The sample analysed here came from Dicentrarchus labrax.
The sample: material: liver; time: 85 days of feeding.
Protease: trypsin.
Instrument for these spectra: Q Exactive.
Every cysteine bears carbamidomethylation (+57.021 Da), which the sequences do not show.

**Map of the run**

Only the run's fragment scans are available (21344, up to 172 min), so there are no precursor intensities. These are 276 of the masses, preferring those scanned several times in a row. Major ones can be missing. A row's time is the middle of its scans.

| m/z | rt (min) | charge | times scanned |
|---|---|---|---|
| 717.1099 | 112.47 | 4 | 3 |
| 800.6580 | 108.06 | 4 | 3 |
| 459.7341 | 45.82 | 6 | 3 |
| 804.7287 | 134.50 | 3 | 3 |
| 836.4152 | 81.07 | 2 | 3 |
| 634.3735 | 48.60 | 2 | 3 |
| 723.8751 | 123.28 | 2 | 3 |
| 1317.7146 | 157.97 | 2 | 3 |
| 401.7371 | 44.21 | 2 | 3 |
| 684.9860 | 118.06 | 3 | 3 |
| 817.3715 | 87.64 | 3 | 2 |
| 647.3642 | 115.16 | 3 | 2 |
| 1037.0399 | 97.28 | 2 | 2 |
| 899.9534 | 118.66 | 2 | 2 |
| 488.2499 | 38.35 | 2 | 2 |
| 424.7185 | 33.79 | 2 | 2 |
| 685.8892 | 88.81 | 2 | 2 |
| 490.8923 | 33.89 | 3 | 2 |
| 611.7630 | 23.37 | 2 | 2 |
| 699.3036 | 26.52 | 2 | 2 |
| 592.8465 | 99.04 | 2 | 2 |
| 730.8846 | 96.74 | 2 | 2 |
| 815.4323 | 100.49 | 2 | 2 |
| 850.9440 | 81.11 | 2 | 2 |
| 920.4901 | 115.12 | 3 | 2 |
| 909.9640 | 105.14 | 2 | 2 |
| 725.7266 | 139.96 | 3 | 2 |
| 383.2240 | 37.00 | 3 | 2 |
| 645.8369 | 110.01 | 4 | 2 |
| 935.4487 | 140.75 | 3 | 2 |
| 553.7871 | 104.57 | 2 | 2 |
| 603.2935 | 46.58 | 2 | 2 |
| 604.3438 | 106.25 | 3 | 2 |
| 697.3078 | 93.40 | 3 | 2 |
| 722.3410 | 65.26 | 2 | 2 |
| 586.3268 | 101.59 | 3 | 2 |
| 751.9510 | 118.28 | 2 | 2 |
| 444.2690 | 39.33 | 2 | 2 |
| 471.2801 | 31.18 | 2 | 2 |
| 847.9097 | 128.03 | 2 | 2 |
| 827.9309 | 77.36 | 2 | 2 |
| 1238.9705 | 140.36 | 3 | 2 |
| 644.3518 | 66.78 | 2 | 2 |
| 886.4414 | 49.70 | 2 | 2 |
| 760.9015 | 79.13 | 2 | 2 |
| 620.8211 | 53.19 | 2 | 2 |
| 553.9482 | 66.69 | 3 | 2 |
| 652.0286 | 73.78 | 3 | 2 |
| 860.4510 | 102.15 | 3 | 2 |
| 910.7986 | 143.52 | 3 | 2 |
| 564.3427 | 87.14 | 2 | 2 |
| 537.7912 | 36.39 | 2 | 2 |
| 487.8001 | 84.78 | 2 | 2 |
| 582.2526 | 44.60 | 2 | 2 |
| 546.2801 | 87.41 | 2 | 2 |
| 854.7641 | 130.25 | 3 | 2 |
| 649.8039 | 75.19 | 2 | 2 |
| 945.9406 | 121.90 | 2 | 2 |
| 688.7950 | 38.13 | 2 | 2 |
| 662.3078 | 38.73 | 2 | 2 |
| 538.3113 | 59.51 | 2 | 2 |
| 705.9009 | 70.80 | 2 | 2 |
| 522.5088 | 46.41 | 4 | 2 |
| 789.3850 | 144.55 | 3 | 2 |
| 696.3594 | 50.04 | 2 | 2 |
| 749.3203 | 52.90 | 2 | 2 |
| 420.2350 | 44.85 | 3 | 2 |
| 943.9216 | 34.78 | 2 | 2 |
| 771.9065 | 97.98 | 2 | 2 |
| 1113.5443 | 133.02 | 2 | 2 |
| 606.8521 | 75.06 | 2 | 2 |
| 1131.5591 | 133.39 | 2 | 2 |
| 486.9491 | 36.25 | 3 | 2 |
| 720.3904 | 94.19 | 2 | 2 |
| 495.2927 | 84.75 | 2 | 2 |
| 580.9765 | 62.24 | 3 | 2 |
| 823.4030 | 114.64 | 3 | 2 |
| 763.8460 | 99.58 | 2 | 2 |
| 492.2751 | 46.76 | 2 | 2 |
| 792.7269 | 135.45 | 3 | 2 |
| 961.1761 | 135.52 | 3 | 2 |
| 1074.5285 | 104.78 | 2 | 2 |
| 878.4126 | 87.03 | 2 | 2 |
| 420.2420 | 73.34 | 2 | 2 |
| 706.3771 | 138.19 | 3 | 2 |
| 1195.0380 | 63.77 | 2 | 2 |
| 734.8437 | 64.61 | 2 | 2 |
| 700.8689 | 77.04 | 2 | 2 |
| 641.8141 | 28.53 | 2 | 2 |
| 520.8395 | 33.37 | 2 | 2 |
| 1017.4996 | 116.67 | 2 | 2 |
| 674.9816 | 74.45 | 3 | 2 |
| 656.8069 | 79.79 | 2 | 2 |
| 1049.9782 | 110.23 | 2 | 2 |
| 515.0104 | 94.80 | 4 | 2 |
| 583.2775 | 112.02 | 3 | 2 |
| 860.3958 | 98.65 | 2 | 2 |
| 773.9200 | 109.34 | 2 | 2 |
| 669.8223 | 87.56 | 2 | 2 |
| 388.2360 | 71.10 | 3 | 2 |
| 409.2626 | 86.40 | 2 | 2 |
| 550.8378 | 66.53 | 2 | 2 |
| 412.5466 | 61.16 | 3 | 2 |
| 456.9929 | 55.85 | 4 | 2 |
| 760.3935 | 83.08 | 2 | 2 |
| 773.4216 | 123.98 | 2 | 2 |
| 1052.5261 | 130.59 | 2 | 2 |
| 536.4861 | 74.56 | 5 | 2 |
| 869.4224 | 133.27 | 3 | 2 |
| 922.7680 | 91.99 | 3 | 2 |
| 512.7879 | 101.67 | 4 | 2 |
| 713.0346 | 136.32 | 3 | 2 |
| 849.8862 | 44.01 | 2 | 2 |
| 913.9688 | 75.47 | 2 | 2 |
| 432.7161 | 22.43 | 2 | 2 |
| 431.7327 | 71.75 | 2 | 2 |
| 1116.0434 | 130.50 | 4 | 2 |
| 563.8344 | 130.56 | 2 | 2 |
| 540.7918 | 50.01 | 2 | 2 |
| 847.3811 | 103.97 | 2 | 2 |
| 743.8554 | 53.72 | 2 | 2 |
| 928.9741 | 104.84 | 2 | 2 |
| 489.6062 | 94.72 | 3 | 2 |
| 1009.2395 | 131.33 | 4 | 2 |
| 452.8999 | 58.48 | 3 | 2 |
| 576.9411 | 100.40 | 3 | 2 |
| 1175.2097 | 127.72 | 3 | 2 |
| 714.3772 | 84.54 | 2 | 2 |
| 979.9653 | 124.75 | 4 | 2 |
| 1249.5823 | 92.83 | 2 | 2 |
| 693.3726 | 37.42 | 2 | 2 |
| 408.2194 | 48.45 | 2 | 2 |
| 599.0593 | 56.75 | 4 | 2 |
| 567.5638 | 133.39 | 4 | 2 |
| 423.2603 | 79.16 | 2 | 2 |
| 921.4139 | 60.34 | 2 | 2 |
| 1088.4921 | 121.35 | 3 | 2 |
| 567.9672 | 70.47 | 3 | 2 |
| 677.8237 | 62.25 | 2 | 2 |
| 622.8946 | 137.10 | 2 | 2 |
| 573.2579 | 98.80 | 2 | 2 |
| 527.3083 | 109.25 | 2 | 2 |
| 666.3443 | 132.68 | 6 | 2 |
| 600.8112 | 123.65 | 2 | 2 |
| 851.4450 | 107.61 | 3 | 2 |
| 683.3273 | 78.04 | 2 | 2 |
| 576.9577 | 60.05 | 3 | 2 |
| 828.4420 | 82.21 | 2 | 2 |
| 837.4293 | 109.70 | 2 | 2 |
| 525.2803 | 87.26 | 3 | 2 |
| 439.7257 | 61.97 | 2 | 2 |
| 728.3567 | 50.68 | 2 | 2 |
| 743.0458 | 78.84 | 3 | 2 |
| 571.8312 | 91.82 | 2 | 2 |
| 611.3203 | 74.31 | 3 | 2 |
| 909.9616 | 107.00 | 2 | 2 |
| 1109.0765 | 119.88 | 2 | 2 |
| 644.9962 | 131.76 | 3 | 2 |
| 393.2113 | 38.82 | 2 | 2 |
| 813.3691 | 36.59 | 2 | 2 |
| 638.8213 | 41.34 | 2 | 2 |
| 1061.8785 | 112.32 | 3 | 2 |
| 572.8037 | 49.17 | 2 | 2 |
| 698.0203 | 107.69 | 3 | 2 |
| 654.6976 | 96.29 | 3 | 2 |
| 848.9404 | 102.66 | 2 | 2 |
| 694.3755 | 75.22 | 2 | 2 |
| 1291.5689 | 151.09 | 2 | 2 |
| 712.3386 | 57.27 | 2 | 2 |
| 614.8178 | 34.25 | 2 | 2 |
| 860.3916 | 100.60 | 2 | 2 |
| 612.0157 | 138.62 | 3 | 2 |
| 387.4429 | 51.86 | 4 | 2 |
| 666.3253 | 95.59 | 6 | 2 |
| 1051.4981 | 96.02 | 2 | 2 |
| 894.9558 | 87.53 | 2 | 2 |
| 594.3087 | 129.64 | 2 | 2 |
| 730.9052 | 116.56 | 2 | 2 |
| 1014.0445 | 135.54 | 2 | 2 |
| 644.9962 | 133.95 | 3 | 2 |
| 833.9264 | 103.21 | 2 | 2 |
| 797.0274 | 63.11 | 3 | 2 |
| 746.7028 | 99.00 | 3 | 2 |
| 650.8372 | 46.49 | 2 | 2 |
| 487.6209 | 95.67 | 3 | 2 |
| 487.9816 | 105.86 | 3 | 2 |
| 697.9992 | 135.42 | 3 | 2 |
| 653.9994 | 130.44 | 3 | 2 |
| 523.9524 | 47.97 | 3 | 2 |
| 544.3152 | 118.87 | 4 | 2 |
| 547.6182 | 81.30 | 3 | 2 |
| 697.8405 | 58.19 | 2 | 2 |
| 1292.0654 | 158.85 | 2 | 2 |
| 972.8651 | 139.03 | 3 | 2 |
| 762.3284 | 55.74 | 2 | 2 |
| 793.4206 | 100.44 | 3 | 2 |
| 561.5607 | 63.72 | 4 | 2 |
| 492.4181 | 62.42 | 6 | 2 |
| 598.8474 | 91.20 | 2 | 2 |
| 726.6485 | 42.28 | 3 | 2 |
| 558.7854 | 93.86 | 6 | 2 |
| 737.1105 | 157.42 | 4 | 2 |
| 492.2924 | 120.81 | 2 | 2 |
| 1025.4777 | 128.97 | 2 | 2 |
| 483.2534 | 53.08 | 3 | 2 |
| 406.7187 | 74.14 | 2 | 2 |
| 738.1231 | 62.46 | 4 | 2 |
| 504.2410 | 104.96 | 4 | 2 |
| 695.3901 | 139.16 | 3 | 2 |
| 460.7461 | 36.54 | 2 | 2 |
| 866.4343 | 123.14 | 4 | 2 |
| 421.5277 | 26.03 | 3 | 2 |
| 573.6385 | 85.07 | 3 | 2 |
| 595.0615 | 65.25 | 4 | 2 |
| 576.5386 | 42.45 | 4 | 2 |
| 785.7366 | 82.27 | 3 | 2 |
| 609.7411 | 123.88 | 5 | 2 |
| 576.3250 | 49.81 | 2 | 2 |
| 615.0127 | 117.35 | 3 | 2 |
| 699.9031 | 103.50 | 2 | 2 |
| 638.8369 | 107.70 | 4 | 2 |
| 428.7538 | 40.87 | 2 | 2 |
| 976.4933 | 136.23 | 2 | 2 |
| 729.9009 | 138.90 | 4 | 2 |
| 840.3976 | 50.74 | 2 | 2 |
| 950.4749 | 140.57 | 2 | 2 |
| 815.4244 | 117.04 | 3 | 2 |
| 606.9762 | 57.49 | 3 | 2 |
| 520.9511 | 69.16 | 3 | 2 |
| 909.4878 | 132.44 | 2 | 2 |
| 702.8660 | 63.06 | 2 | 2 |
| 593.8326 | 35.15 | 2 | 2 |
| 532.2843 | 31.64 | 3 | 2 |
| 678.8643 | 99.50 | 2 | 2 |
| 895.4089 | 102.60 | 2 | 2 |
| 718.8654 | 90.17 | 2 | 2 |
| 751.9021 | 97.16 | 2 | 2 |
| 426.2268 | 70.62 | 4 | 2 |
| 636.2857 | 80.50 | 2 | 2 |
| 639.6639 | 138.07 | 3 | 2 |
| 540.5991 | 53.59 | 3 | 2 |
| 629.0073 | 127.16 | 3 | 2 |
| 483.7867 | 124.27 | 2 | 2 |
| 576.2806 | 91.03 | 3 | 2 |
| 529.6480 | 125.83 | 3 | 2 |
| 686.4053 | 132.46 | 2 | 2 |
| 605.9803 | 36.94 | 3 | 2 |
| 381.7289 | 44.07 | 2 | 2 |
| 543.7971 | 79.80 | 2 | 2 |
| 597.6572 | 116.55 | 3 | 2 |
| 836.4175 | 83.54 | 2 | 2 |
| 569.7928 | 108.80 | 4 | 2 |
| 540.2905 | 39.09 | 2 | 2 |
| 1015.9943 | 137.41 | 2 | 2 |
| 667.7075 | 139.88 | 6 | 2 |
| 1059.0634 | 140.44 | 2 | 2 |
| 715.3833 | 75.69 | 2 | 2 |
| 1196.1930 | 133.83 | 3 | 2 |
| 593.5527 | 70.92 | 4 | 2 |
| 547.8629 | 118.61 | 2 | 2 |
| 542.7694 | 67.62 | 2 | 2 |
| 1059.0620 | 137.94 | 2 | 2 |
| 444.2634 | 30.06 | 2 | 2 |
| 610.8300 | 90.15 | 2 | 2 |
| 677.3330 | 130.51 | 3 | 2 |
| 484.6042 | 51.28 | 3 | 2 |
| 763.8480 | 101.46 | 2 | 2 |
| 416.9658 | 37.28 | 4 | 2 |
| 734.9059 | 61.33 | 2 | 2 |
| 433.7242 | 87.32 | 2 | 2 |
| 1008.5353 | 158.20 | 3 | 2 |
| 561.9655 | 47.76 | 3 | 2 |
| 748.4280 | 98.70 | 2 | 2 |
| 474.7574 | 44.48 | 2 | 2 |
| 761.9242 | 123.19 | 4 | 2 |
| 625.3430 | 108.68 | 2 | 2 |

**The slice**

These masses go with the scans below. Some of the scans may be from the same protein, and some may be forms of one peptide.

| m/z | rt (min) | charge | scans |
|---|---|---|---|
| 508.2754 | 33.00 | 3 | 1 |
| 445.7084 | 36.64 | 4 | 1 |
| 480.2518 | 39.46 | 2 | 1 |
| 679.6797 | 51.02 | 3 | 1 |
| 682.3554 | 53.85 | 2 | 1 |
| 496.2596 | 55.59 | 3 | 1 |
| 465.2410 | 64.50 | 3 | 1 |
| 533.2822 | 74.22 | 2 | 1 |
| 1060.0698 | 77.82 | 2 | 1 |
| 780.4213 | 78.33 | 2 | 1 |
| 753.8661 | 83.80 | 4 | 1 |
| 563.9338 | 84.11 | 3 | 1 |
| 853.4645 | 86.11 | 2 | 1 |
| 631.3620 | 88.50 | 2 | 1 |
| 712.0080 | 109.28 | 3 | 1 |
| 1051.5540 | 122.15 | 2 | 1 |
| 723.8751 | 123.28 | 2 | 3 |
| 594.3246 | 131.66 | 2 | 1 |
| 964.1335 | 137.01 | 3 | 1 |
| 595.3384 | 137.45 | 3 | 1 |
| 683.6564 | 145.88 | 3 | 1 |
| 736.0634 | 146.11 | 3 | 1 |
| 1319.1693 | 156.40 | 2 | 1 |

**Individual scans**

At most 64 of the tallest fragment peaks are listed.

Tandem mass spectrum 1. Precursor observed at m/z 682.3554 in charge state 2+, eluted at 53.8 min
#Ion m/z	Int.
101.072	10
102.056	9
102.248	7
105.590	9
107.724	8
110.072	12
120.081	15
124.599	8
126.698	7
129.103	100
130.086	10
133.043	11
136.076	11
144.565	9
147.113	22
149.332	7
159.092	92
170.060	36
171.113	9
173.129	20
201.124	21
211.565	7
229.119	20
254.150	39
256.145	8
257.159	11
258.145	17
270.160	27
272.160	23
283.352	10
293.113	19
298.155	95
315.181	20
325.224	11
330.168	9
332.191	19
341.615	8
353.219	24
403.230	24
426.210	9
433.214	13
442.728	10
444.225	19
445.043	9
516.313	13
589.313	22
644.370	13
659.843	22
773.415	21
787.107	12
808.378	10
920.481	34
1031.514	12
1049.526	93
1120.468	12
Putative peptide: WKEFEQLAGQK (99%)
Source protein: Spectrin beta chain (sptbn2, A0A8C4DBY1)
Peak assignments: 101.072: imm(Q), 102.056: imm(E), 120.081: imm(F), 129.103: y1-18, 130.086: y1-17, 147.113: y1, 159.092: imm(W), 257.159: y2-18, 258.145: y2-17, 298.155: b2-17, 315.181: b2, 332.191: y3, 403.230: y4, 426.210: b3-18, 444.225: b3, 516.313: y5, 589.313: y10^2, 644.370: y6, 773.415: y7, 920.481: y8, 1031.514: y9-18, 1049.526: y9

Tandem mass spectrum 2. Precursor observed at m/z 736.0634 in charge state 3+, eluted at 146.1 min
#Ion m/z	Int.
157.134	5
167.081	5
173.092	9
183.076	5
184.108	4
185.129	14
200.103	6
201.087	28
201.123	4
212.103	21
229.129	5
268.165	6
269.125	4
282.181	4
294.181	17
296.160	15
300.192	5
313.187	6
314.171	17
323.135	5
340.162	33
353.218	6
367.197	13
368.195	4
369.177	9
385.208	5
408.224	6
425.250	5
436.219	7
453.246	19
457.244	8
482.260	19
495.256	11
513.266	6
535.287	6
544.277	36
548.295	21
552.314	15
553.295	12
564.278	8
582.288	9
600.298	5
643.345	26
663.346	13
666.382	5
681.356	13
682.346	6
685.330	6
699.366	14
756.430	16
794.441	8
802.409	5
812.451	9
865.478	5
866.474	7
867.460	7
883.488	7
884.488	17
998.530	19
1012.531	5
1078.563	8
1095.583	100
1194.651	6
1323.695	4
Putative peptide: EALAQSVLAEVPNQLVSYFK (99%)
Source protein: Cpne1 protein (CPNE1, E6ZGF6)
Peak assignments: 157.134: AL-28 internal, 173.092: a2, 183.076: b2-18, 184.108: PN-28 internal, 185.129: AL internal, 200.103: AQ internal, 201.087: b2, 212.103: PN internal, 282.181: SVL-18 internal, 294.181: y2, 296.160: b3-18, 300.192: SVL internal, 313.187: LAQ internal, 314.171: b3, 340.162: PNQ internal, 367.197: b4-18, 385.208: b4, 453.246: PNQL internal, 457.244: y3, 495.256: b5-18, 513.266: b5, 544.277: y4, 548.295: y9^2, 552.314: PNQLV internal, 582.288: b6-18, 600.298: b6, 643.345: y5, 681.356: b7-18, 682.346: b7-17, 699.366: b7, 756.430: y6, 794.441: b8-18, 812.451: b8, 865.478: b9-18, 867.460: y7-17, 883.488: b9, 884.488: y7, 998.530: y8, 1012.531: b10, 1078.563: y9-17, 1095.583: y9, 1194.651: y10, 1323.695: y11

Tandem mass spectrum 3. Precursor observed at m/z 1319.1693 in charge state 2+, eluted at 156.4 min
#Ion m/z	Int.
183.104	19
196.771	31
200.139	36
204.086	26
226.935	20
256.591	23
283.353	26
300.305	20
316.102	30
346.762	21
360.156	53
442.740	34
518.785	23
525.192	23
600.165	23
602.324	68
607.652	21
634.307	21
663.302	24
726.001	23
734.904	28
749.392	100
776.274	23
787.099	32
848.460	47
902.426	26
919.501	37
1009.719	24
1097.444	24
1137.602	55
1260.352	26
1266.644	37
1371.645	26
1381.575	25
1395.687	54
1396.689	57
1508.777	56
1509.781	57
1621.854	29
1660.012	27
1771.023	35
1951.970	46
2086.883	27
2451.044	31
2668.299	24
Putative peptide: NLPDFVSNELLEEAFAVFGQIER (90%)
Source protein: RRM domain-containing protein (A0A8C4DL25)
Peak assignments: 200.139: a2, 360.156: PDF internal, 602.324: y5, 749.392: y6, 848.460: y7, 919.501: y8, 1137.602: y10, 1266.644: y11, 1395.687: y12, 1396.689: y12+i, 1508.777: y13, 1509.781: y13+i, 1621.854: y14, 1951.970: y17

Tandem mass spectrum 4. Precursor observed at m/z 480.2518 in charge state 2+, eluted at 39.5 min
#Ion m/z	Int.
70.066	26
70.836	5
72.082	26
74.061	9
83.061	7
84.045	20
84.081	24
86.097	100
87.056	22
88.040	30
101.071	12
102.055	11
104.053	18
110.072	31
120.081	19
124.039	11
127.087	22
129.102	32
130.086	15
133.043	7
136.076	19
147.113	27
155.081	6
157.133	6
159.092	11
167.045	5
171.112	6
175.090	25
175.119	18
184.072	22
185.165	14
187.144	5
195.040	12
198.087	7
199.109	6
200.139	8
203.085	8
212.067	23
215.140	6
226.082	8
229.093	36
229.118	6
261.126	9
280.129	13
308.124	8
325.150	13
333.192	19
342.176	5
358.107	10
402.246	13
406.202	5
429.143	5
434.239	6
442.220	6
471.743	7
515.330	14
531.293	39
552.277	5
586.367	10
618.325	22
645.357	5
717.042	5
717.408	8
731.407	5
Putative peptide: NNLSPTWK (99%)
Source protein: Cpne1 protein (CPNE1, E6ZGF6)
Peak assignments: 70.066: imm(P), 74.061: imm(T), 84.081: imm(K-17), 86.097: imm(L/I), 87.056: a1, 129.102: y1-18, 130.086: y1-17, 147.113: y1, 159.092: imm(W), 212.067: b2-17, 229.093: b2, 325.150: b3-17, 333.192: y2, 342.176: b3, 434.239: y3, 531.293: y4, 618.325: y5, 731.407: y6

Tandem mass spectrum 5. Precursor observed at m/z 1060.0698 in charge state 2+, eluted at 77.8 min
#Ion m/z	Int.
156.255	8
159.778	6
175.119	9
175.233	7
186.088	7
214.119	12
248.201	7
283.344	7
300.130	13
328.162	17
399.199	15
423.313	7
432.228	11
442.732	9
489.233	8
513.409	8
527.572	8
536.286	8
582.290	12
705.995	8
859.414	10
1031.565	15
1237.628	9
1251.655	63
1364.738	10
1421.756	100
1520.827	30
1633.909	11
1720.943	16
Putative peptide: VNNASLVGIGYTQTLRPGMK (99%)
Source protein: Non-selective voltage-gated ion channel VDAC2 (A0A8P4KNI7)
Peak assignments: 186.088: NA internal, 214.119: b2, 300.130: NNA internal, 328.162: b3, 399.199: b4, 432.228: y4, 582.290: b6-17, 1031.565: y9, 1251.655: y11, 1364.738: y12, 1421.756: y13, 1520.827: y14, 1633.909: y15, 1720.943: y16

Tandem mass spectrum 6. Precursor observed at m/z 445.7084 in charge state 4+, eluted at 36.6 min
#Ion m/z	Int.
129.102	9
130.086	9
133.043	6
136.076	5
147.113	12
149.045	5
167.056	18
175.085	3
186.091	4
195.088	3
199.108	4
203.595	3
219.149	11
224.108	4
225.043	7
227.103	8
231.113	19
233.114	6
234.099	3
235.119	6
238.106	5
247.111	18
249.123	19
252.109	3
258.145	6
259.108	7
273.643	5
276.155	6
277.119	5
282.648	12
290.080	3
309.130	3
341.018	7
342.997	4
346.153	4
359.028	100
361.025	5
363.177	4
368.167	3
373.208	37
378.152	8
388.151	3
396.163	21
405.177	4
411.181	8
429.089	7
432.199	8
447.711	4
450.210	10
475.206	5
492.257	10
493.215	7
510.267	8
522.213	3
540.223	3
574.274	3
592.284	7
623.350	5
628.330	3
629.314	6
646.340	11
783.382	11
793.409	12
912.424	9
Putative peptide: GGHGSPVEFECIHPEK (99%)
Source protein: Cpne1 protein (CPNE1, E6ZGF6)
Peak assignments: 129.102: y1-18, 130.086: y1-17, 133.043: imm(C(cam)), 147.113: y1, 234.099: b3-18, 238.106: b6-18^2, 247.111: b6^2, 252.109: b3, 258.145: y2-18, 276.155: y2, 309.130: b4, 368.167: a5, 373.208: y3, 378.152: b5-18, 396.163: b5, 411.181: CIH internal, 447.711: y7-18^2, 475.206: b6-18, 492.257: y4-18, 493.215: b6, 510.267: y4, 540.223: ECIH internal, 574.274: b7-18, 592.284: b7, 623.350: y5, 783.382: y6, 912.424: y7

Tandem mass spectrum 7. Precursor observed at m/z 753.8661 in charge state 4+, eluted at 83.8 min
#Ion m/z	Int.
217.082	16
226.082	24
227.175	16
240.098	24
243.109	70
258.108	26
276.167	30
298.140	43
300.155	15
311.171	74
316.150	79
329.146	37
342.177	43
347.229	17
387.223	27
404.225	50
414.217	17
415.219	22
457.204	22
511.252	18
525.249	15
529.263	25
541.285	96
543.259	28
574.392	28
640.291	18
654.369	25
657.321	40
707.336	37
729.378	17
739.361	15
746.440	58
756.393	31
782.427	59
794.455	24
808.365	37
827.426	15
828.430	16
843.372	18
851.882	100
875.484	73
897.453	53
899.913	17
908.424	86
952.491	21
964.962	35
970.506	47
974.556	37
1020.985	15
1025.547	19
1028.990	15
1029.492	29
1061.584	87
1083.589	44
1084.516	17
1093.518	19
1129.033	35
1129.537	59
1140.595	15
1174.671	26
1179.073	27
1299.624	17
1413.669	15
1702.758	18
Putative peptide: VTDVNQVAEQLLSSDNCNKDQIHQTR (99%)
Source protein: Spectrin beta chain (sptbn2, A0A8C4DBY1)
Peak assignments: 217.082: TD internal, 227.175: LL internal, 240.098: EQ-18 internal, 243.109: NQ internal, 258.108: EQ internal, 276.167: y2, 298.140: b3-18, 300.155: VAE internal, 316.150: b3, 329.146: DVN internal, 342.177: VNQ internal, 387.223: a4, 404.225: y3, 415.219: b4, 457.204: DVNQ internal, 511.252: b5-18, 529.263: b5, 541.285: y4, 640.291: b6-17, 654.369: y5, 657.321: b6, 707.336: y11^2, 739.361: b7-17, 756.393: b7, 782.427: y6, 808.365: y13^2, 827.426: b8, 843.372: y14-17^2, 851.882: y14^2, 897.453: y7, 899.913: y15-17^2, 908.424: y15^2, 964.962: y16^2, 1025.547: y8, 1028.990: y17^2, 1029.492: y17^2+i, 1093.518: y18^2, 1129.033: y19^2, 1129.537: y19^2+i, 1299.624: y10, 1413.669: y11, 1702.758: y14

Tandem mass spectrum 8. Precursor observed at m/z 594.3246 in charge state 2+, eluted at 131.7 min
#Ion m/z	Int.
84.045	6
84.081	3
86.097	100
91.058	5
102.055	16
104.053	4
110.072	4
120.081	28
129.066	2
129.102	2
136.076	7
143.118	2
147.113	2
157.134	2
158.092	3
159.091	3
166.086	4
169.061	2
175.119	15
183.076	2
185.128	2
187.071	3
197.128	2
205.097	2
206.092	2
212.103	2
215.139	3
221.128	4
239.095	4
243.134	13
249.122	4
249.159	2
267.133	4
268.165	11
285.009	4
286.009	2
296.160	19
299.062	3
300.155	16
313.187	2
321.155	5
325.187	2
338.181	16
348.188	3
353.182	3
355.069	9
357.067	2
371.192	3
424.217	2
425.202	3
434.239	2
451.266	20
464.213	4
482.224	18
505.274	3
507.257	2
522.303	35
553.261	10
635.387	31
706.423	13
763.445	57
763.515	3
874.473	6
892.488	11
Putative peptide: [Gln->pyro-Glu]-QALEGALALYR (99%)
Source protein: Spectrin beta chain (sptbn2, A0A8C4DBY1)
Peak assignments: 84.045: a1, 86.097: imm(L/I), 102.055: imm(E), 129.066: GA internal, 136.076: imm(Y), 157.134: AL-28 internal, 158.092: y1-17, 169.061: EG-18 internal, 175.119: y1, 183.076: b2, 185.128: AL internal, 187.071: EG internal, 215.139: LE-28 internal, 243.134: LE internal, 268.165: a3, 296.160: b3, 300.155: LEG internal, 313.187: GALA internal, 321.155: y2-17, 338.181: y2, 371.192: ALEG internal, 425.202: b4, 434.239: y3-17, 451.266: y3, 464.213: b5-18, 482.224: b5, 505.274: y4-17, 522.303: y4, 553.261: b6, 635.387: y5, 706.423: y6, 763.445: y7, 874.473: y8-18, 892.488: y8

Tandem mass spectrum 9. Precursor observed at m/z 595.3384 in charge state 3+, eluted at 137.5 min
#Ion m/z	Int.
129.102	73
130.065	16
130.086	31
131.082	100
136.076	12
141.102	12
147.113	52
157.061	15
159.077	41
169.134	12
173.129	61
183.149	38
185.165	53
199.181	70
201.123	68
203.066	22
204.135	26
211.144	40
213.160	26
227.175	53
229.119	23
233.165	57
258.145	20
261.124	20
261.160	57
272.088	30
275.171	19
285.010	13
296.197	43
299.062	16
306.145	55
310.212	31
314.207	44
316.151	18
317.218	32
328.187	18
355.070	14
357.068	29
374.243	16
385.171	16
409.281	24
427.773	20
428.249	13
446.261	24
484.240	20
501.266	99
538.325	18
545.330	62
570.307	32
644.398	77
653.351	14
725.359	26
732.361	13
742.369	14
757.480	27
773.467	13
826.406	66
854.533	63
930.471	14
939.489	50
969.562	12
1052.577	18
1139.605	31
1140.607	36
Putative peptide: SAFLLLSLLTSHPEQK (99%)
Source protein: Hsp70-binding protein 1 (hspbp1, A0A8P4GGS0)
Peak assignments: 129.102: y1-18, 130.086: y1-17, 131.082: a2, 147.113: y1, 159.077: b2, 258.145: y2-17, 275.171: y2, 296.197: LLS-18 internal, 306.145: b3, 314.207: LLS internal, 374.243: FLL internal, 484.240: y4-17, 501.266: y4, 570.307: y10^2, 725.359: y6, 826.406: y7, 939.489: y8, 1052.577: y9, 1139.605: y10
Further peaks fit a co-eluting peptide: VIDSSLSLDPLVVELGK, 3+, precursor 595.34. Ions: 204.135: y2, 213.160: b2, 317.218: y3, 328.187: b3, 446.261: y4, 545.330: y5, 644.398: y6, 757.480: y7, 854.533: y8, 969.562: y9, 1140.607: b11

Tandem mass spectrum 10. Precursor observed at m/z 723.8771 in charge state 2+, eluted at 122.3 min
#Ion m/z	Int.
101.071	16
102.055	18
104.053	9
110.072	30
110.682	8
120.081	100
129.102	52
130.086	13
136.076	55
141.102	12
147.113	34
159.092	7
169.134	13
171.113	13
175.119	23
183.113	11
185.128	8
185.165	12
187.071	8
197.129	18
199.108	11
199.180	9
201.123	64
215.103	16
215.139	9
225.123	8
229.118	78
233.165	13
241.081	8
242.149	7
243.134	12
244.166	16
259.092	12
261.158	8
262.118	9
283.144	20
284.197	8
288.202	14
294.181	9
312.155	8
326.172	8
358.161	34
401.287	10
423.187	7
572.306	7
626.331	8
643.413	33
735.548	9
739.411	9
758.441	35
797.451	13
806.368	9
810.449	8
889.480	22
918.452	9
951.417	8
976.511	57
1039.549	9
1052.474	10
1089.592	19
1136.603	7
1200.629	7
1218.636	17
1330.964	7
Putative peptide: VEELSMDLEILR (99%)
Source protein: Dynactin subunit 1 (LOC127379281, A0A8C4EDC8)
Peak assignments: 102.055: imm(E), 104.053: imm(M), 175.119: y1, 201.123: a2, 229.118: b2, 288.202: y2, 358.161: b3, 401.287: y3, 643.413: y5, 758.441: y6, 889.480: y7, 976.511: y8, 1089.592: y9, 1200.629: y10-18, 1218.636: y10

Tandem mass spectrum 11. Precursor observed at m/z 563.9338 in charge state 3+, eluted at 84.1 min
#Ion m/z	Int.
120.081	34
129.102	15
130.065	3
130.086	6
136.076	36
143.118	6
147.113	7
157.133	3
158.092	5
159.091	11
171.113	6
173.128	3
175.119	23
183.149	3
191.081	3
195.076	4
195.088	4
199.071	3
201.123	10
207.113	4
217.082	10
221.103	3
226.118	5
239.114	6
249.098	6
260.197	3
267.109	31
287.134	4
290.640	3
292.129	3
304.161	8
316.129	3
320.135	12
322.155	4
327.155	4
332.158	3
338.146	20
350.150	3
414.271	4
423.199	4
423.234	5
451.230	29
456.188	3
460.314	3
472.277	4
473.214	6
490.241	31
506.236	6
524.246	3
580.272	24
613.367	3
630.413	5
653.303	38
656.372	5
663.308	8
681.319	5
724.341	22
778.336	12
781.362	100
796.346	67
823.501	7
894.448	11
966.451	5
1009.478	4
Putative peptide: HEAIETDIGAYWER (99%)
Source protein: Spectrin beta chain (sptbn2, A0A8C4DBY1)
Peak assignments: 136.076: imm(Y), 143.118: IG-28 internal, 158.092: y1-17, 159.091: imm(W), 171.113: IG internal, 175.119: y1, 199.071: TD-18 internal, 217.082: TD internal, 226.118: b4^2, 239.114: a2, 249.098: b2-18, 267.109: b2, 287.134: y2-17, 290.640: b5^2, 292.129: GAY internal, 304.161: y2, 316.129: WE internal, 320.135: b3-18, 322.155: YW-28 internal, 327.155: y4^2, 332.158: b6-18^2, 338.146: b3, 350.150: YW internal, 423.234: a4, 451.230: b4, 473.214: y3-17, 490.241: y3, 580.272: b5, 653.303: y4, 663.308: b6-18, 681.319: b6, 724.341: y5, 778.336: b7-18, 781.362: y6, 796.346: b7, 894.448: y7, 966.451: b9, 1009.478: y8

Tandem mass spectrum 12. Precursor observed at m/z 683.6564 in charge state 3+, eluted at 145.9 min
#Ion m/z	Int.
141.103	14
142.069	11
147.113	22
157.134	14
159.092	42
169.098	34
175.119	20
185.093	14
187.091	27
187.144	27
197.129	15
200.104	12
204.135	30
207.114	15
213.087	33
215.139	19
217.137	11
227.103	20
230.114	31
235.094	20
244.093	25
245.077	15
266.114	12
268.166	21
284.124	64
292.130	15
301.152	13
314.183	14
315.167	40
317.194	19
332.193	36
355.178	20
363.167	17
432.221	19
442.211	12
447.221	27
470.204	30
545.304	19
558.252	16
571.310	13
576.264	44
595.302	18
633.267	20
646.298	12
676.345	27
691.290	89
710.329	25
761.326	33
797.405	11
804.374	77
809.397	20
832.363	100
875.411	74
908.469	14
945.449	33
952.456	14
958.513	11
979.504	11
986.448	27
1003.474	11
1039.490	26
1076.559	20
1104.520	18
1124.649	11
Putative peptide: DPAWYQALTQALDEDQGK (99%)
Source protein: Importin 7 (ipo7, A0A8C4EP22)
Peak assignments: 141.103: PA-28 internal, 147.113: y1, 159.092: imm(W), 169.098: PA internal, 185.093: a2, 187.144: LT-28 internal, 197.129: LT-18 internal, 200.104: QA internal, 204.135: y2, 213.087: b2, 215.139: LT internal, 230.114: TQ internal, 244.093: DQ internal, 245.077: DE internal, 266.114: b3-18, 284.124: b3, 292.130: YQ internal, 301.152: TQA internal, 314.183: y3-18, 315.167: y3-17, 332.193: y3, 355.178: PAW internal, 363.167: YQA internal, 442.211: a4, 447.221: y4, 470.204: b4, 558.252: y5-18, 576.264: y5, 633.267: b5, 646.298: PAWYQ internal, 691.290: y6, 761.326: b6, 804.374: y7, 832.363: b7, 875.411: y8, 945.449: b8, 986.448: y9-17, 1003.474: y9, 1104.520: y10

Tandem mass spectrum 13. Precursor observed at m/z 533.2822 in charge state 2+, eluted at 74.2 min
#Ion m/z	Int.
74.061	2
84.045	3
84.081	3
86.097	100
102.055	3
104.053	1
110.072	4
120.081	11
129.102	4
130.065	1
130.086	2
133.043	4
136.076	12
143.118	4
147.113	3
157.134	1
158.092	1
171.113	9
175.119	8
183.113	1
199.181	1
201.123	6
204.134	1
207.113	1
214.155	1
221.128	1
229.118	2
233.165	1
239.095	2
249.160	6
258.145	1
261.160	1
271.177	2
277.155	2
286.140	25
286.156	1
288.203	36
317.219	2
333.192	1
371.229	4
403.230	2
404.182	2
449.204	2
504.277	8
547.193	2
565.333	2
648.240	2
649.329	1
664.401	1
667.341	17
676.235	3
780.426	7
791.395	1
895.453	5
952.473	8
Putative peptide: IGDLYTDLR (99%)
Source protein: Spectrin beta chain (sptbn2, A0A8C4DBY1)
Peak assignments: 74.061: imm(T), 86.097: imm(L/I), 136.076: imm(Y), 143.118: a2, 158.092: y1-17, 171.113: b2, 175.119: y1, 201.123: DL-28 internal, 229.118: DL internal, 249.160: LY-28 internal, 258.145: a3, 271.177: y2-17, 277.155: LY internal, 286.140: b3, 288.203: y2, 403.230: y3, 449.204: GDLY internal, 504.277: y4, 649.329: y5-18, 667.341: y5, 780.426: y6, 895.453: y7, 952.473: y8

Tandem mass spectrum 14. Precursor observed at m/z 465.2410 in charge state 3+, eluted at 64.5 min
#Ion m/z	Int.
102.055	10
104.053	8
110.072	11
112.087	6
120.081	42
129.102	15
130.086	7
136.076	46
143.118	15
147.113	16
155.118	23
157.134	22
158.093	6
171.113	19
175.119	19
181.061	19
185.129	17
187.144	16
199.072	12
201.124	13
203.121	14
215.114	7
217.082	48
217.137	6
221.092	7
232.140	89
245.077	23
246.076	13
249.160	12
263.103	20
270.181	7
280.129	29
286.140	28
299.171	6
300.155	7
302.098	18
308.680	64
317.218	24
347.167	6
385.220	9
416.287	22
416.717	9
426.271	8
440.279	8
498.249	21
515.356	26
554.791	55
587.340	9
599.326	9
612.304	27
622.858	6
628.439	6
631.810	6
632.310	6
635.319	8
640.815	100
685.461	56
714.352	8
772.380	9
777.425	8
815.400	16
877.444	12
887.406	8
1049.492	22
Relative to scan 13, the neutral mass is about 328.15 Da heavier. Recurring here: scan 13's b2, b3 and y1.
Putative peptide: IGDLYTDLRDGR (99%)
Source protein: Spectrin beta chain (sptbn2, A0A8C4DBY1)
Peak assignments: 112.087: imm(R-17), 136.076: imm(Y), 143.118: a2, 158.093: y1-17, 171.113: b2, 175.119: y1, 199.072: TD-18 internal, 215.114: y2-17, 217.082: TD internal, 232.140: y2, 286.140: b3, 308.680: y5^2, 347.167: y3, 385.220: DLR internal, 416.717: y7^2, 498.249: y8^2, 554.791: y9^2, 599.326: y5-17, 612.304: y10^2, 631.810: y11-18^2, 632.310: y11-18^2+i, 640.815: y11^2, 714.352: y6-17, 815.400: y7-17

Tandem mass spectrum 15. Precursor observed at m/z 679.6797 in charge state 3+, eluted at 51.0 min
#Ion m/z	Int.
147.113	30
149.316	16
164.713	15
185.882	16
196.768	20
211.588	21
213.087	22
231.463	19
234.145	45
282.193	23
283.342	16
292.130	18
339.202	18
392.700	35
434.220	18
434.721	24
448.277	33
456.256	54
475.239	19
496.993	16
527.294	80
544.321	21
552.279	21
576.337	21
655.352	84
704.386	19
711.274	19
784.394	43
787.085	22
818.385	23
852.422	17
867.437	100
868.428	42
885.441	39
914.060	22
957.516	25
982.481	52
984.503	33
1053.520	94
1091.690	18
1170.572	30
Putative peptide: RVEAAQETVADYQQTISK (99%)
Source protein: Dynactin subunit 1 (LOC127379281, A0A8C4EDC8)
Peak assignments: 147.113: y1, 234.145: y2, 292.130: YQ internal, 392.700: b7^2, 434.220: b8-18^2, 448.277: y4, 456.256: b4, 527.294: b5, 576.337: y5, 655.352: b6, 704.386: y6, 784.394: b7, 867.437: b8-18, 885.441: b8, 982.481: y8, 984.503: b9, 1053.520: y9, 1170.572: b11

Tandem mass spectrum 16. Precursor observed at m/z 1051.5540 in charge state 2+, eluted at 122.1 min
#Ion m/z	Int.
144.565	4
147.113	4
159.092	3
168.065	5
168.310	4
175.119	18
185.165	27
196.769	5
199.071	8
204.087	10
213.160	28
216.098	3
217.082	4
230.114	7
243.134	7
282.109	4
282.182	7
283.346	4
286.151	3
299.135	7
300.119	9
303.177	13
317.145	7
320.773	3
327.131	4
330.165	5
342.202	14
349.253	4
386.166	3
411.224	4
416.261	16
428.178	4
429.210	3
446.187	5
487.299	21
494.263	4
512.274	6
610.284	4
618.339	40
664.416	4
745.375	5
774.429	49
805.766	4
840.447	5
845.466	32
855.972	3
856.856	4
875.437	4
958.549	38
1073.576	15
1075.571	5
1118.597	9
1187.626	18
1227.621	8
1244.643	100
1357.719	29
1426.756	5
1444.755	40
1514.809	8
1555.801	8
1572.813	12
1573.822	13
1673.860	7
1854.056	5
Putative peptide: VIESTQSLGNDLAGVMALQR (99%)
Source protein: Spectrin beta chain (sptbn2, A0A8C4DBY1)
Peak assignments: 175.119: y1, 185.165: a2, 199.071: ES-18 internal, 213.160: b2, 216.098: QS internal, 217.082: ES internal, 230.114: TQ internal, 243.134: IE internal, 286.151: y2-17, 299.135: STQ-18 internal, 303.177: y2, 317.145: STQ internal, 330.165: IES internal, 342.202: b3, 411.224: b4-18, 416.261: y3, 446.187: ESTQ internal, 487.299: y4, 512.274: b5-18, 618.339: y5, 745.375: b7, 774.429: y7, 840.447: b8-18, 845.466: y8, 958.549: y9, 1073.576: y10, 1187.626: y11, 1227.621: y12-17, 1244.643: y12, 1357.719: y13, 1426.756: y14-18, 1444.755: y14, 1555.801: y15-17, 1572.813: y15, 1573.822: y15+i, 1673.860: y16

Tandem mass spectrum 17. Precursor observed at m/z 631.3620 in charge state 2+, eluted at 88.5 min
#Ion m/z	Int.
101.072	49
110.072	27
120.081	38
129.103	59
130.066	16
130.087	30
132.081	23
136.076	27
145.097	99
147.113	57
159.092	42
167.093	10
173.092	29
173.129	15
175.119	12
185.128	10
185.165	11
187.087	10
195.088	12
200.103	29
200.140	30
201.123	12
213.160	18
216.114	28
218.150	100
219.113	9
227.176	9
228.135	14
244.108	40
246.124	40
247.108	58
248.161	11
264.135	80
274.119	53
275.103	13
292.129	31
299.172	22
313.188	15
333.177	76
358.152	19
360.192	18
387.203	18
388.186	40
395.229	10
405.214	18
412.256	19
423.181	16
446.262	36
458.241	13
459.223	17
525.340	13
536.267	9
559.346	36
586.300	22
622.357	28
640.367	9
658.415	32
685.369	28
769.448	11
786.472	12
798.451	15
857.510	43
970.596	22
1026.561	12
Putative peptide: no confident match

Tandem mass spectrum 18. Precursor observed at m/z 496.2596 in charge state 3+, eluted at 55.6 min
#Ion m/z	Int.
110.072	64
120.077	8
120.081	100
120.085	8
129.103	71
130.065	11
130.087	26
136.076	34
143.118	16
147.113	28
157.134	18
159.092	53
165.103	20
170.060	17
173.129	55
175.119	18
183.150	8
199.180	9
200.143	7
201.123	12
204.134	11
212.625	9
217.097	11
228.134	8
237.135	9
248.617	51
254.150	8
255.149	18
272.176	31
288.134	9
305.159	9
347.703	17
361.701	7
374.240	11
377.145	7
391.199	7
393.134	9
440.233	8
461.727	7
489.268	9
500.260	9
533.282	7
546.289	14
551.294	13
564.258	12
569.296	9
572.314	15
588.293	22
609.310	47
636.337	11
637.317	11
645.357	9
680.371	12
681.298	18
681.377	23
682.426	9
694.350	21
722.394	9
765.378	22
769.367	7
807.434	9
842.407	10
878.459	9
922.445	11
Putative peptide: HRSDLIEFDNLK (99%)
Source protein: Spectrin beta chain (sptbn2, A0A8C4DBY1)
Peak assignments: 110.072: imm(H), 120.081: imm(F), 129.103: y1-18, 130.087: y1-17, 147.113: y1, 248.617: b4^2, 305.159: b5^2, 361.701: b6^2, 374.240: y3, 377.145: FDN internal, 489.268: y4, 609.310: b5, 636.337: y5, 722.394: b6, 765.378: y6, 878.459: y7

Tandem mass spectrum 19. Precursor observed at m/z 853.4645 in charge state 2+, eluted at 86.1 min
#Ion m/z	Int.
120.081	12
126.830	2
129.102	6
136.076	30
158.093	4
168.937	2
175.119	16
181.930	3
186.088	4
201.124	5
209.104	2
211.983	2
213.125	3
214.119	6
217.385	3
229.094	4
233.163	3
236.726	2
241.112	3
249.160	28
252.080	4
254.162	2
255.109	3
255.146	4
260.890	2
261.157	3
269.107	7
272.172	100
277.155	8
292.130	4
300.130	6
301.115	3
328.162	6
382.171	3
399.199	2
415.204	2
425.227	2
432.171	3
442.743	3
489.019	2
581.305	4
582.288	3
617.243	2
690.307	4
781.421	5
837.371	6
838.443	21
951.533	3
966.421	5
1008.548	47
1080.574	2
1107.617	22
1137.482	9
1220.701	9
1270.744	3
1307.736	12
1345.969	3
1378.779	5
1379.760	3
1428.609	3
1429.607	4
Relative to scan 5, the neutral mass is about 413.21 Da lighter. The peaks in common include that scan's b2, b3 and b4. Shifted by that mass: scan 5's y11 to 838.443 (y7 here), y12 to 951.533 (y8 here), y13 to 1008.548 (y9 here), y14 to 1107.617 (y10 here), y15 to 1220.701 (y11 here).
Putative peptide: VNNASLVGIGYTQTLR (99%)
Source protein: Non-selective voltage-gated ion channel VDAC2 (A0A8P4KNI7)
Peak assignments: 136.076: imm(Y), 158.093: y1-17, 175.119: y1, 186.088: NA internal, 201.124: SL internal, 214.119: b2, 229.094: NN internal, 300.130: NNA internal, 328.162: b3, 382.171: b4-17, 399.199: b4, 581.305: b6-18, 582.288: b6-17, 781.421: y6, 838.443: y7, 951.533: y8, 1008.548: y9, 1107.617: y10, 1220.701: y11, 1307.736: y12, 1378.779: y13

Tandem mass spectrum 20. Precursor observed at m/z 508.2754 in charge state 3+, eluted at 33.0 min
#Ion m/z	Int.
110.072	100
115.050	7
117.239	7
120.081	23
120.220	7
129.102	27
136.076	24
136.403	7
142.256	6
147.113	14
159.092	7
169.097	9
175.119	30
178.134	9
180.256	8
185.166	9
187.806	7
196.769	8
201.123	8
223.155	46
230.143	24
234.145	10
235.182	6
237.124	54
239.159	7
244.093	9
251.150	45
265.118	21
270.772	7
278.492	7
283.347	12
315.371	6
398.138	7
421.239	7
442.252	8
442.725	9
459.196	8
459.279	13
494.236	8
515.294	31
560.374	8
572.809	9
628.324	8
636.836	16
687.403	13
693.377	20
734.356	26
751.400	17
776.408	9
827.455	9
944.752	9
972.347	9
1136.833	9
Putative peptide: HLQDIGTLADQRR (99%)
Source protein: Importin 7 (ipo7, A0A8C4EP22)
Peak assignments: 110.072: imm(H), 175.119: y1, 223.155: a2, 230.143: y3^2, 244.093: QD internal, 251.150: b2, 421.239: y7-18^2, 442.252: y3-17, 459.279: y3, 494.236: b4, 515.294: y9^2, 572.809: y10^2, 636.836: y11^2, 693.377: y12^2

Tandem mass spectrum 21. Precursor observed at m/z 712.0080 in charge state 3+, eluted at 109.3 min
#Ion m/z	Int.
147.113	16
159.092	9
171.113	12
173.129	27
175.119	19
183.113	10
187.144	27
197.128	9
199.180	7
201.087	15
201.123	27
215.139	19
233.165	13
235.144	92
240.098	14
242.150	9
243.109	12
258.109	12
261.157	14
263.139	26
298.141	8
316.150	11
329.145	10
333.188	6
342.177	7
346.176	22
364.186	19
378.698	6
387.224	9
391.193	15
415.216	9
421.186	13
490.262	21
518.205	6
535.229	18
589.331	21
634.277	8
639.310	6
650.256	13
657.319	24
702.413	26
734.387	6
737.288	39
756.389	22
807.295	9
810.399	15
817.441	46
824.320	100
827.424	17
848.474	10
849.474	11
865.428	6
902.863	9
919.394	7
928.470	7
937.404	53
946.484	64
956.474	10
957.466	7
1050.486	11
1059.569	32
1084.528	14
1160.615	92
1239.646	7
Against scan 7, the neutral mass is about 878.43 Da lighter. Recurring here: that scan's b3, b4, b6, b7 and b8. Shifted by that mass: scan 7's y8 to 147.113 (y1 here), y10 to 421.186 (y3 here), y11 to 535.229 (y4 here), y14 to 824.320 (y7 here).
Putative peptide: VTDVNQVAEQLLSSDNCNK (99%)
Source protein: Spectrin beta chain (sptbn2, A0A8C4DBY1)
Peak assignments: 147.113: y1, 173.129: a2, 183.113: b2-18, 201.123: b2, 261.157: y2, 298.141: b3-18, 316.150: b3, 329.145: DVN internal, 342.177: VNQ internal, 387.224: a4, 415.216: b4, 421.186: y3, 518.205: y4-17, 535.229: y4, 639.310: b6-18, 650.256: y5, 657.319: b6, 737.288: y6, 756.389: b7, 807.295: y7-17, 810.399: b8-17, 824.320: y7, 827.424: b8, 919.394: y8-18, 928.470: a9, 937.404: y8, 956.474: b9, 1050.486: y9, 1084.528: b10

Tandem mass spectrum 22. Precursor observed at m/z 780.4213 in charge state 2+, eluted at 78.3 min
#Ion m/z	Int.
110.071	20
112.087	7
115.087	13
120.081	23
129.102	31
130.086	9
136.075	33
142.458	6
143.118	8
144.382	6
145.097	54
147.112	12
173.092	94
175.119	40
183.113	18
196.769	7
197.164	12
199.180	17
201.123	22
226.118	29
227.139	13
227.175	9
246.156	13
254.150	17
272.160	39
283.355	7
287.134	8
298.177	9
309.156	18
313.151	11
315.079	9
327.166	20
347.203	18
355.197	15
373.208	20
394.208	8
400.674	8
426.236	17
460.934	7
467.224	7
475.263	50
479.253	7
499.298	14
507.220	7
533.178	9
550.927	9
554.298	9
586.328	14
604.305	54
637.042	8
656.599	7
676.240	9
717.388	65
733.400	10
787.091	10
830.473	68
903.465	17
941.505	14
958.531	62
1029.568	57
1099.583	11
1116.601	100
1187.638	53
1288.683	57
Putative peptide: TAVTASAQLLEQTAR (99%)
Source protein: Dynactin subunit 1 (LOC127379281, A0A8C4EDC8)
Peak assignments: 112.087: imm(R-17), 145.097: a2, 173.092: b2, 175.119: y1, 183.113: VT-18 internal, 199.180: LL-28 internal, 201.123: VT internal, 227.175: LL internal, 246.156: y2, 254.150: b3-18, 272.160: b3, 287.134: SAQ internal, 347.203: y3, 355.197: b4-18, 373.208: b4, 426.236: b5-18, 475.263: y4, 604.305: y5, 717.388: y6, 830.473: y7, 941.505: y8-17, 958.531: y8, 1029.568: y9, 1099.583: y10-17, 1116.601: y10, 1187.638: y11, 1288.683: y12

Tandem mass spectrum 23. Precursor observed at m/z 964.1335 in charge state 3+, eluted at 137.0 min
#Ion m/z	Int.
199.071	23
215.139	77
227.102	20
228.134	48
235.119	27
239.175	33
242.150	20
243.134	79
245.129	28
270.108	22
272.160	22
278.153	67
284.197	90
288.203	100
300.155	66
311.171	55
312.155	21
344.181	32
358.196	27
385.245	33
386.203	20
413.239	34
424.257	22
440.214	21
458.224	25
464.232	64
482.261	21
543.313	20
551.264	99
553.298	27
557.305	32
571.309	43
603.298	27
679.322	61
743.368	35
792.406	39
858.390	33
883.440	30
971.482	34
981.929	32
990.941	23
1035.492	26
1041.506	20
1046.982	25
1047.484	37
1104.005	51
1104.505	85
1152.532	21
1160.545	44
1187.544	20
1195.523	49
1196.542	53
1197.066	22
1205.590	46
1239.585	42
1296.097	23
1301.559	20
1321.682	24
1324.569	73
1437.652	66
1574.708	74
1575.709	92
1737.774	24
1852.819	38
Putative peptide: LGLESALNIQNYHLECNEIQSWMK (99%)
Source protein: Spectrin beta chain (sptbn2, A0A8C4DBY1)
Peak assignments: 228.134: LN internal, 242.150: IQ internal, 243.134: LE internal, 272.160: SAL internal, 278.153: y2, 284.197: b3, 300.155: GLE internal, 385.245: a4, 386.203: SALN internal, 413.239: b4, 458.224: EIQS internal, 464.232: y3, 482.261: b5-18, 543.313: a6, 551.264: y4, 553.298: b6-18, 571.309: b6, 679.322: y5, 792.406: y6, 981.929: y15-17^2, 1035.492: y8, 1046.982: y16^2, 1047.484: y16^2+i, 1104.005: y17^2, 1104.505: y17^2+i, 1160.545: y18^2, 1187.544: y19-17^2, 1195.523: y9, 1239.585: y20^2, 1324.569: y10, 1437.652: y11, 1574.708: y12, 1575.709: y12+i, 1737.774: y13
Further peaks fit a co-eluting peptide: TLEVEIEQGVRDEMEYPFIGEGEPHIDGEPGDLR, 4+, precursor 964.70. Ions: 215.139: b2, 288.203: y2, 344.181: b3, 557.305: y5, 743.368: y7, 858.390: y8, 971.482: y9, 1205.590: y11

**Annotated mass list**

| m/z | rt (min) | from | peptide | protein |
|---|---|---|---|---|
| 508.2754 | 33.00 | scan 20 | HLQDIGTLADQRR | ipo7 |
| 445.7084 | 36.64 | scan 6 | GGHGSPVEFECIHPEK | CPNE1 |
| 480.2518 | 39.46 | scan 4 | NNLSPTWK | CPNE1 |
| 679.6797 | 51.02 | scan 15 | RVEAAQETVADYQQTISK | Dynactin subunit 1 (A0A8C4EDC8) |
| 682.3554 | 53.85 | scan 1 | WKEFEQLAGQK | sptbn2 |
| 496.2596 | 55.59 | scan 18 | HRSDLIEFDNLK | sptbn2 |
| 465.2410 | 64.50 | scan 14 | IGDLYTDLRDGR | sptbn2 |
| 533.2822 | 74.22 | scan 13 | IGDLYTDLR | sptbn2 |
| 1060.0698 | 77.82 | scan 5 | VNNASLVGIGYTQTLRPGMK | Non-selective voltage-gated ion channel VDAC2 (A0A8P4KNI7) |
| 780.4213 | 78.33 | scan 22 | TAVTASAQLLEQTAR | Dynactin subunit 1 (A0A8C4EDC8) |
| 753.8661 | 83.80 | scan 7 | VTDVNQVAEQLLSSDNCNKDQIHQTR | sptbn2 |
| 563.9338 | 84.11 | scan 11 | HEAIETDIGAYWER | sptbn2 |
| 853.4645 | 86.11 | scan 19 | VNNASLVGIGYTQTLR | Non-selective voltage-gated ion channel VDAC2 (A0A8P4KNI7) |
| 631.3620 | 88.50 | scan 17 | unlabelled | - |
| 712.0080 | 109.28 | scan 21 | VTDVNQVAEQLLSSDNCNK | sptbn2 |
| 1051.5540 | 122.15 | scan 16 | VIESTQSLGNDLAGVMALQR | sptbn2 |
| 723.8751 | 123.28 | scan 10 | VEELSMDLEILR | Dynactin subunit 1 (A0A8C4EDC8) |
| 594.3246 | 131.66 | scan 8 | [Gln->pyro-Glu]-QALEGALALYR | sptbn2 |
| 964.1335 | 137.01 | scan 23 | LGLESALNIQNYHLECNEIQSWMK | sptbn2 |
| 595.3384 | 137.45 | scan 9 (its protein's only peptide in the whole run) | SAFLLLSLLTSHPEQK | hspbp1 (rests on one peptide) |
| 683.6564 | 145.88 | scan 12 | DPAWYQALTQALDEDQGK | ipo7 |
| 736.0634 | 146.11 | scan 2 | EALAQSVLAEVPNQLVSYFK | CPNE1 |
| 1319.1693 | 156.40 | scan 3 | NLPDFVSNELLEEAFAVFGQIER | RRM domain-containing protein (A0A8C4DL25) |

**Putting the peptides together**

- Scans 1, 7, 8, 11, 13, 14, 16, 18, 21 and 23: 10 peptides of Spectrin beta chain (sptbn2, A0A8C4DBY1). These scans cover residues 113-124, 253-264, 502-515, 881-891, 943-968, 975-985, 987-1010 and 1015-1034 of its 2388 residues.
- Scans 2, 4 and 6: 3 peptides of Cpne1 protein (CPNE1, E6ZGF6). These scans cover residues 56-63, 110-125 and 373-392 of its 407 residues.
- Scans 5 and 19: 2 peptides of Non-selective voltage-gated ion channel VDAC2 (A0A8P4KNI7). These scans cover residues 253-272 of its 299 residues.
- Scans 10, 15 and 22: 3 peptides of Dynactin subunit 1 (LOC127379281, A0A8C4EDC8). These scans cover residues 308-319, 478-495 and 1145-1159 of its 1246 residues.
- Scans 12 and 20: 2 peptides of Importin 7 (ipo7, A0A8C4EP22). These scans cover residues 974-1004 of its 1051 residues.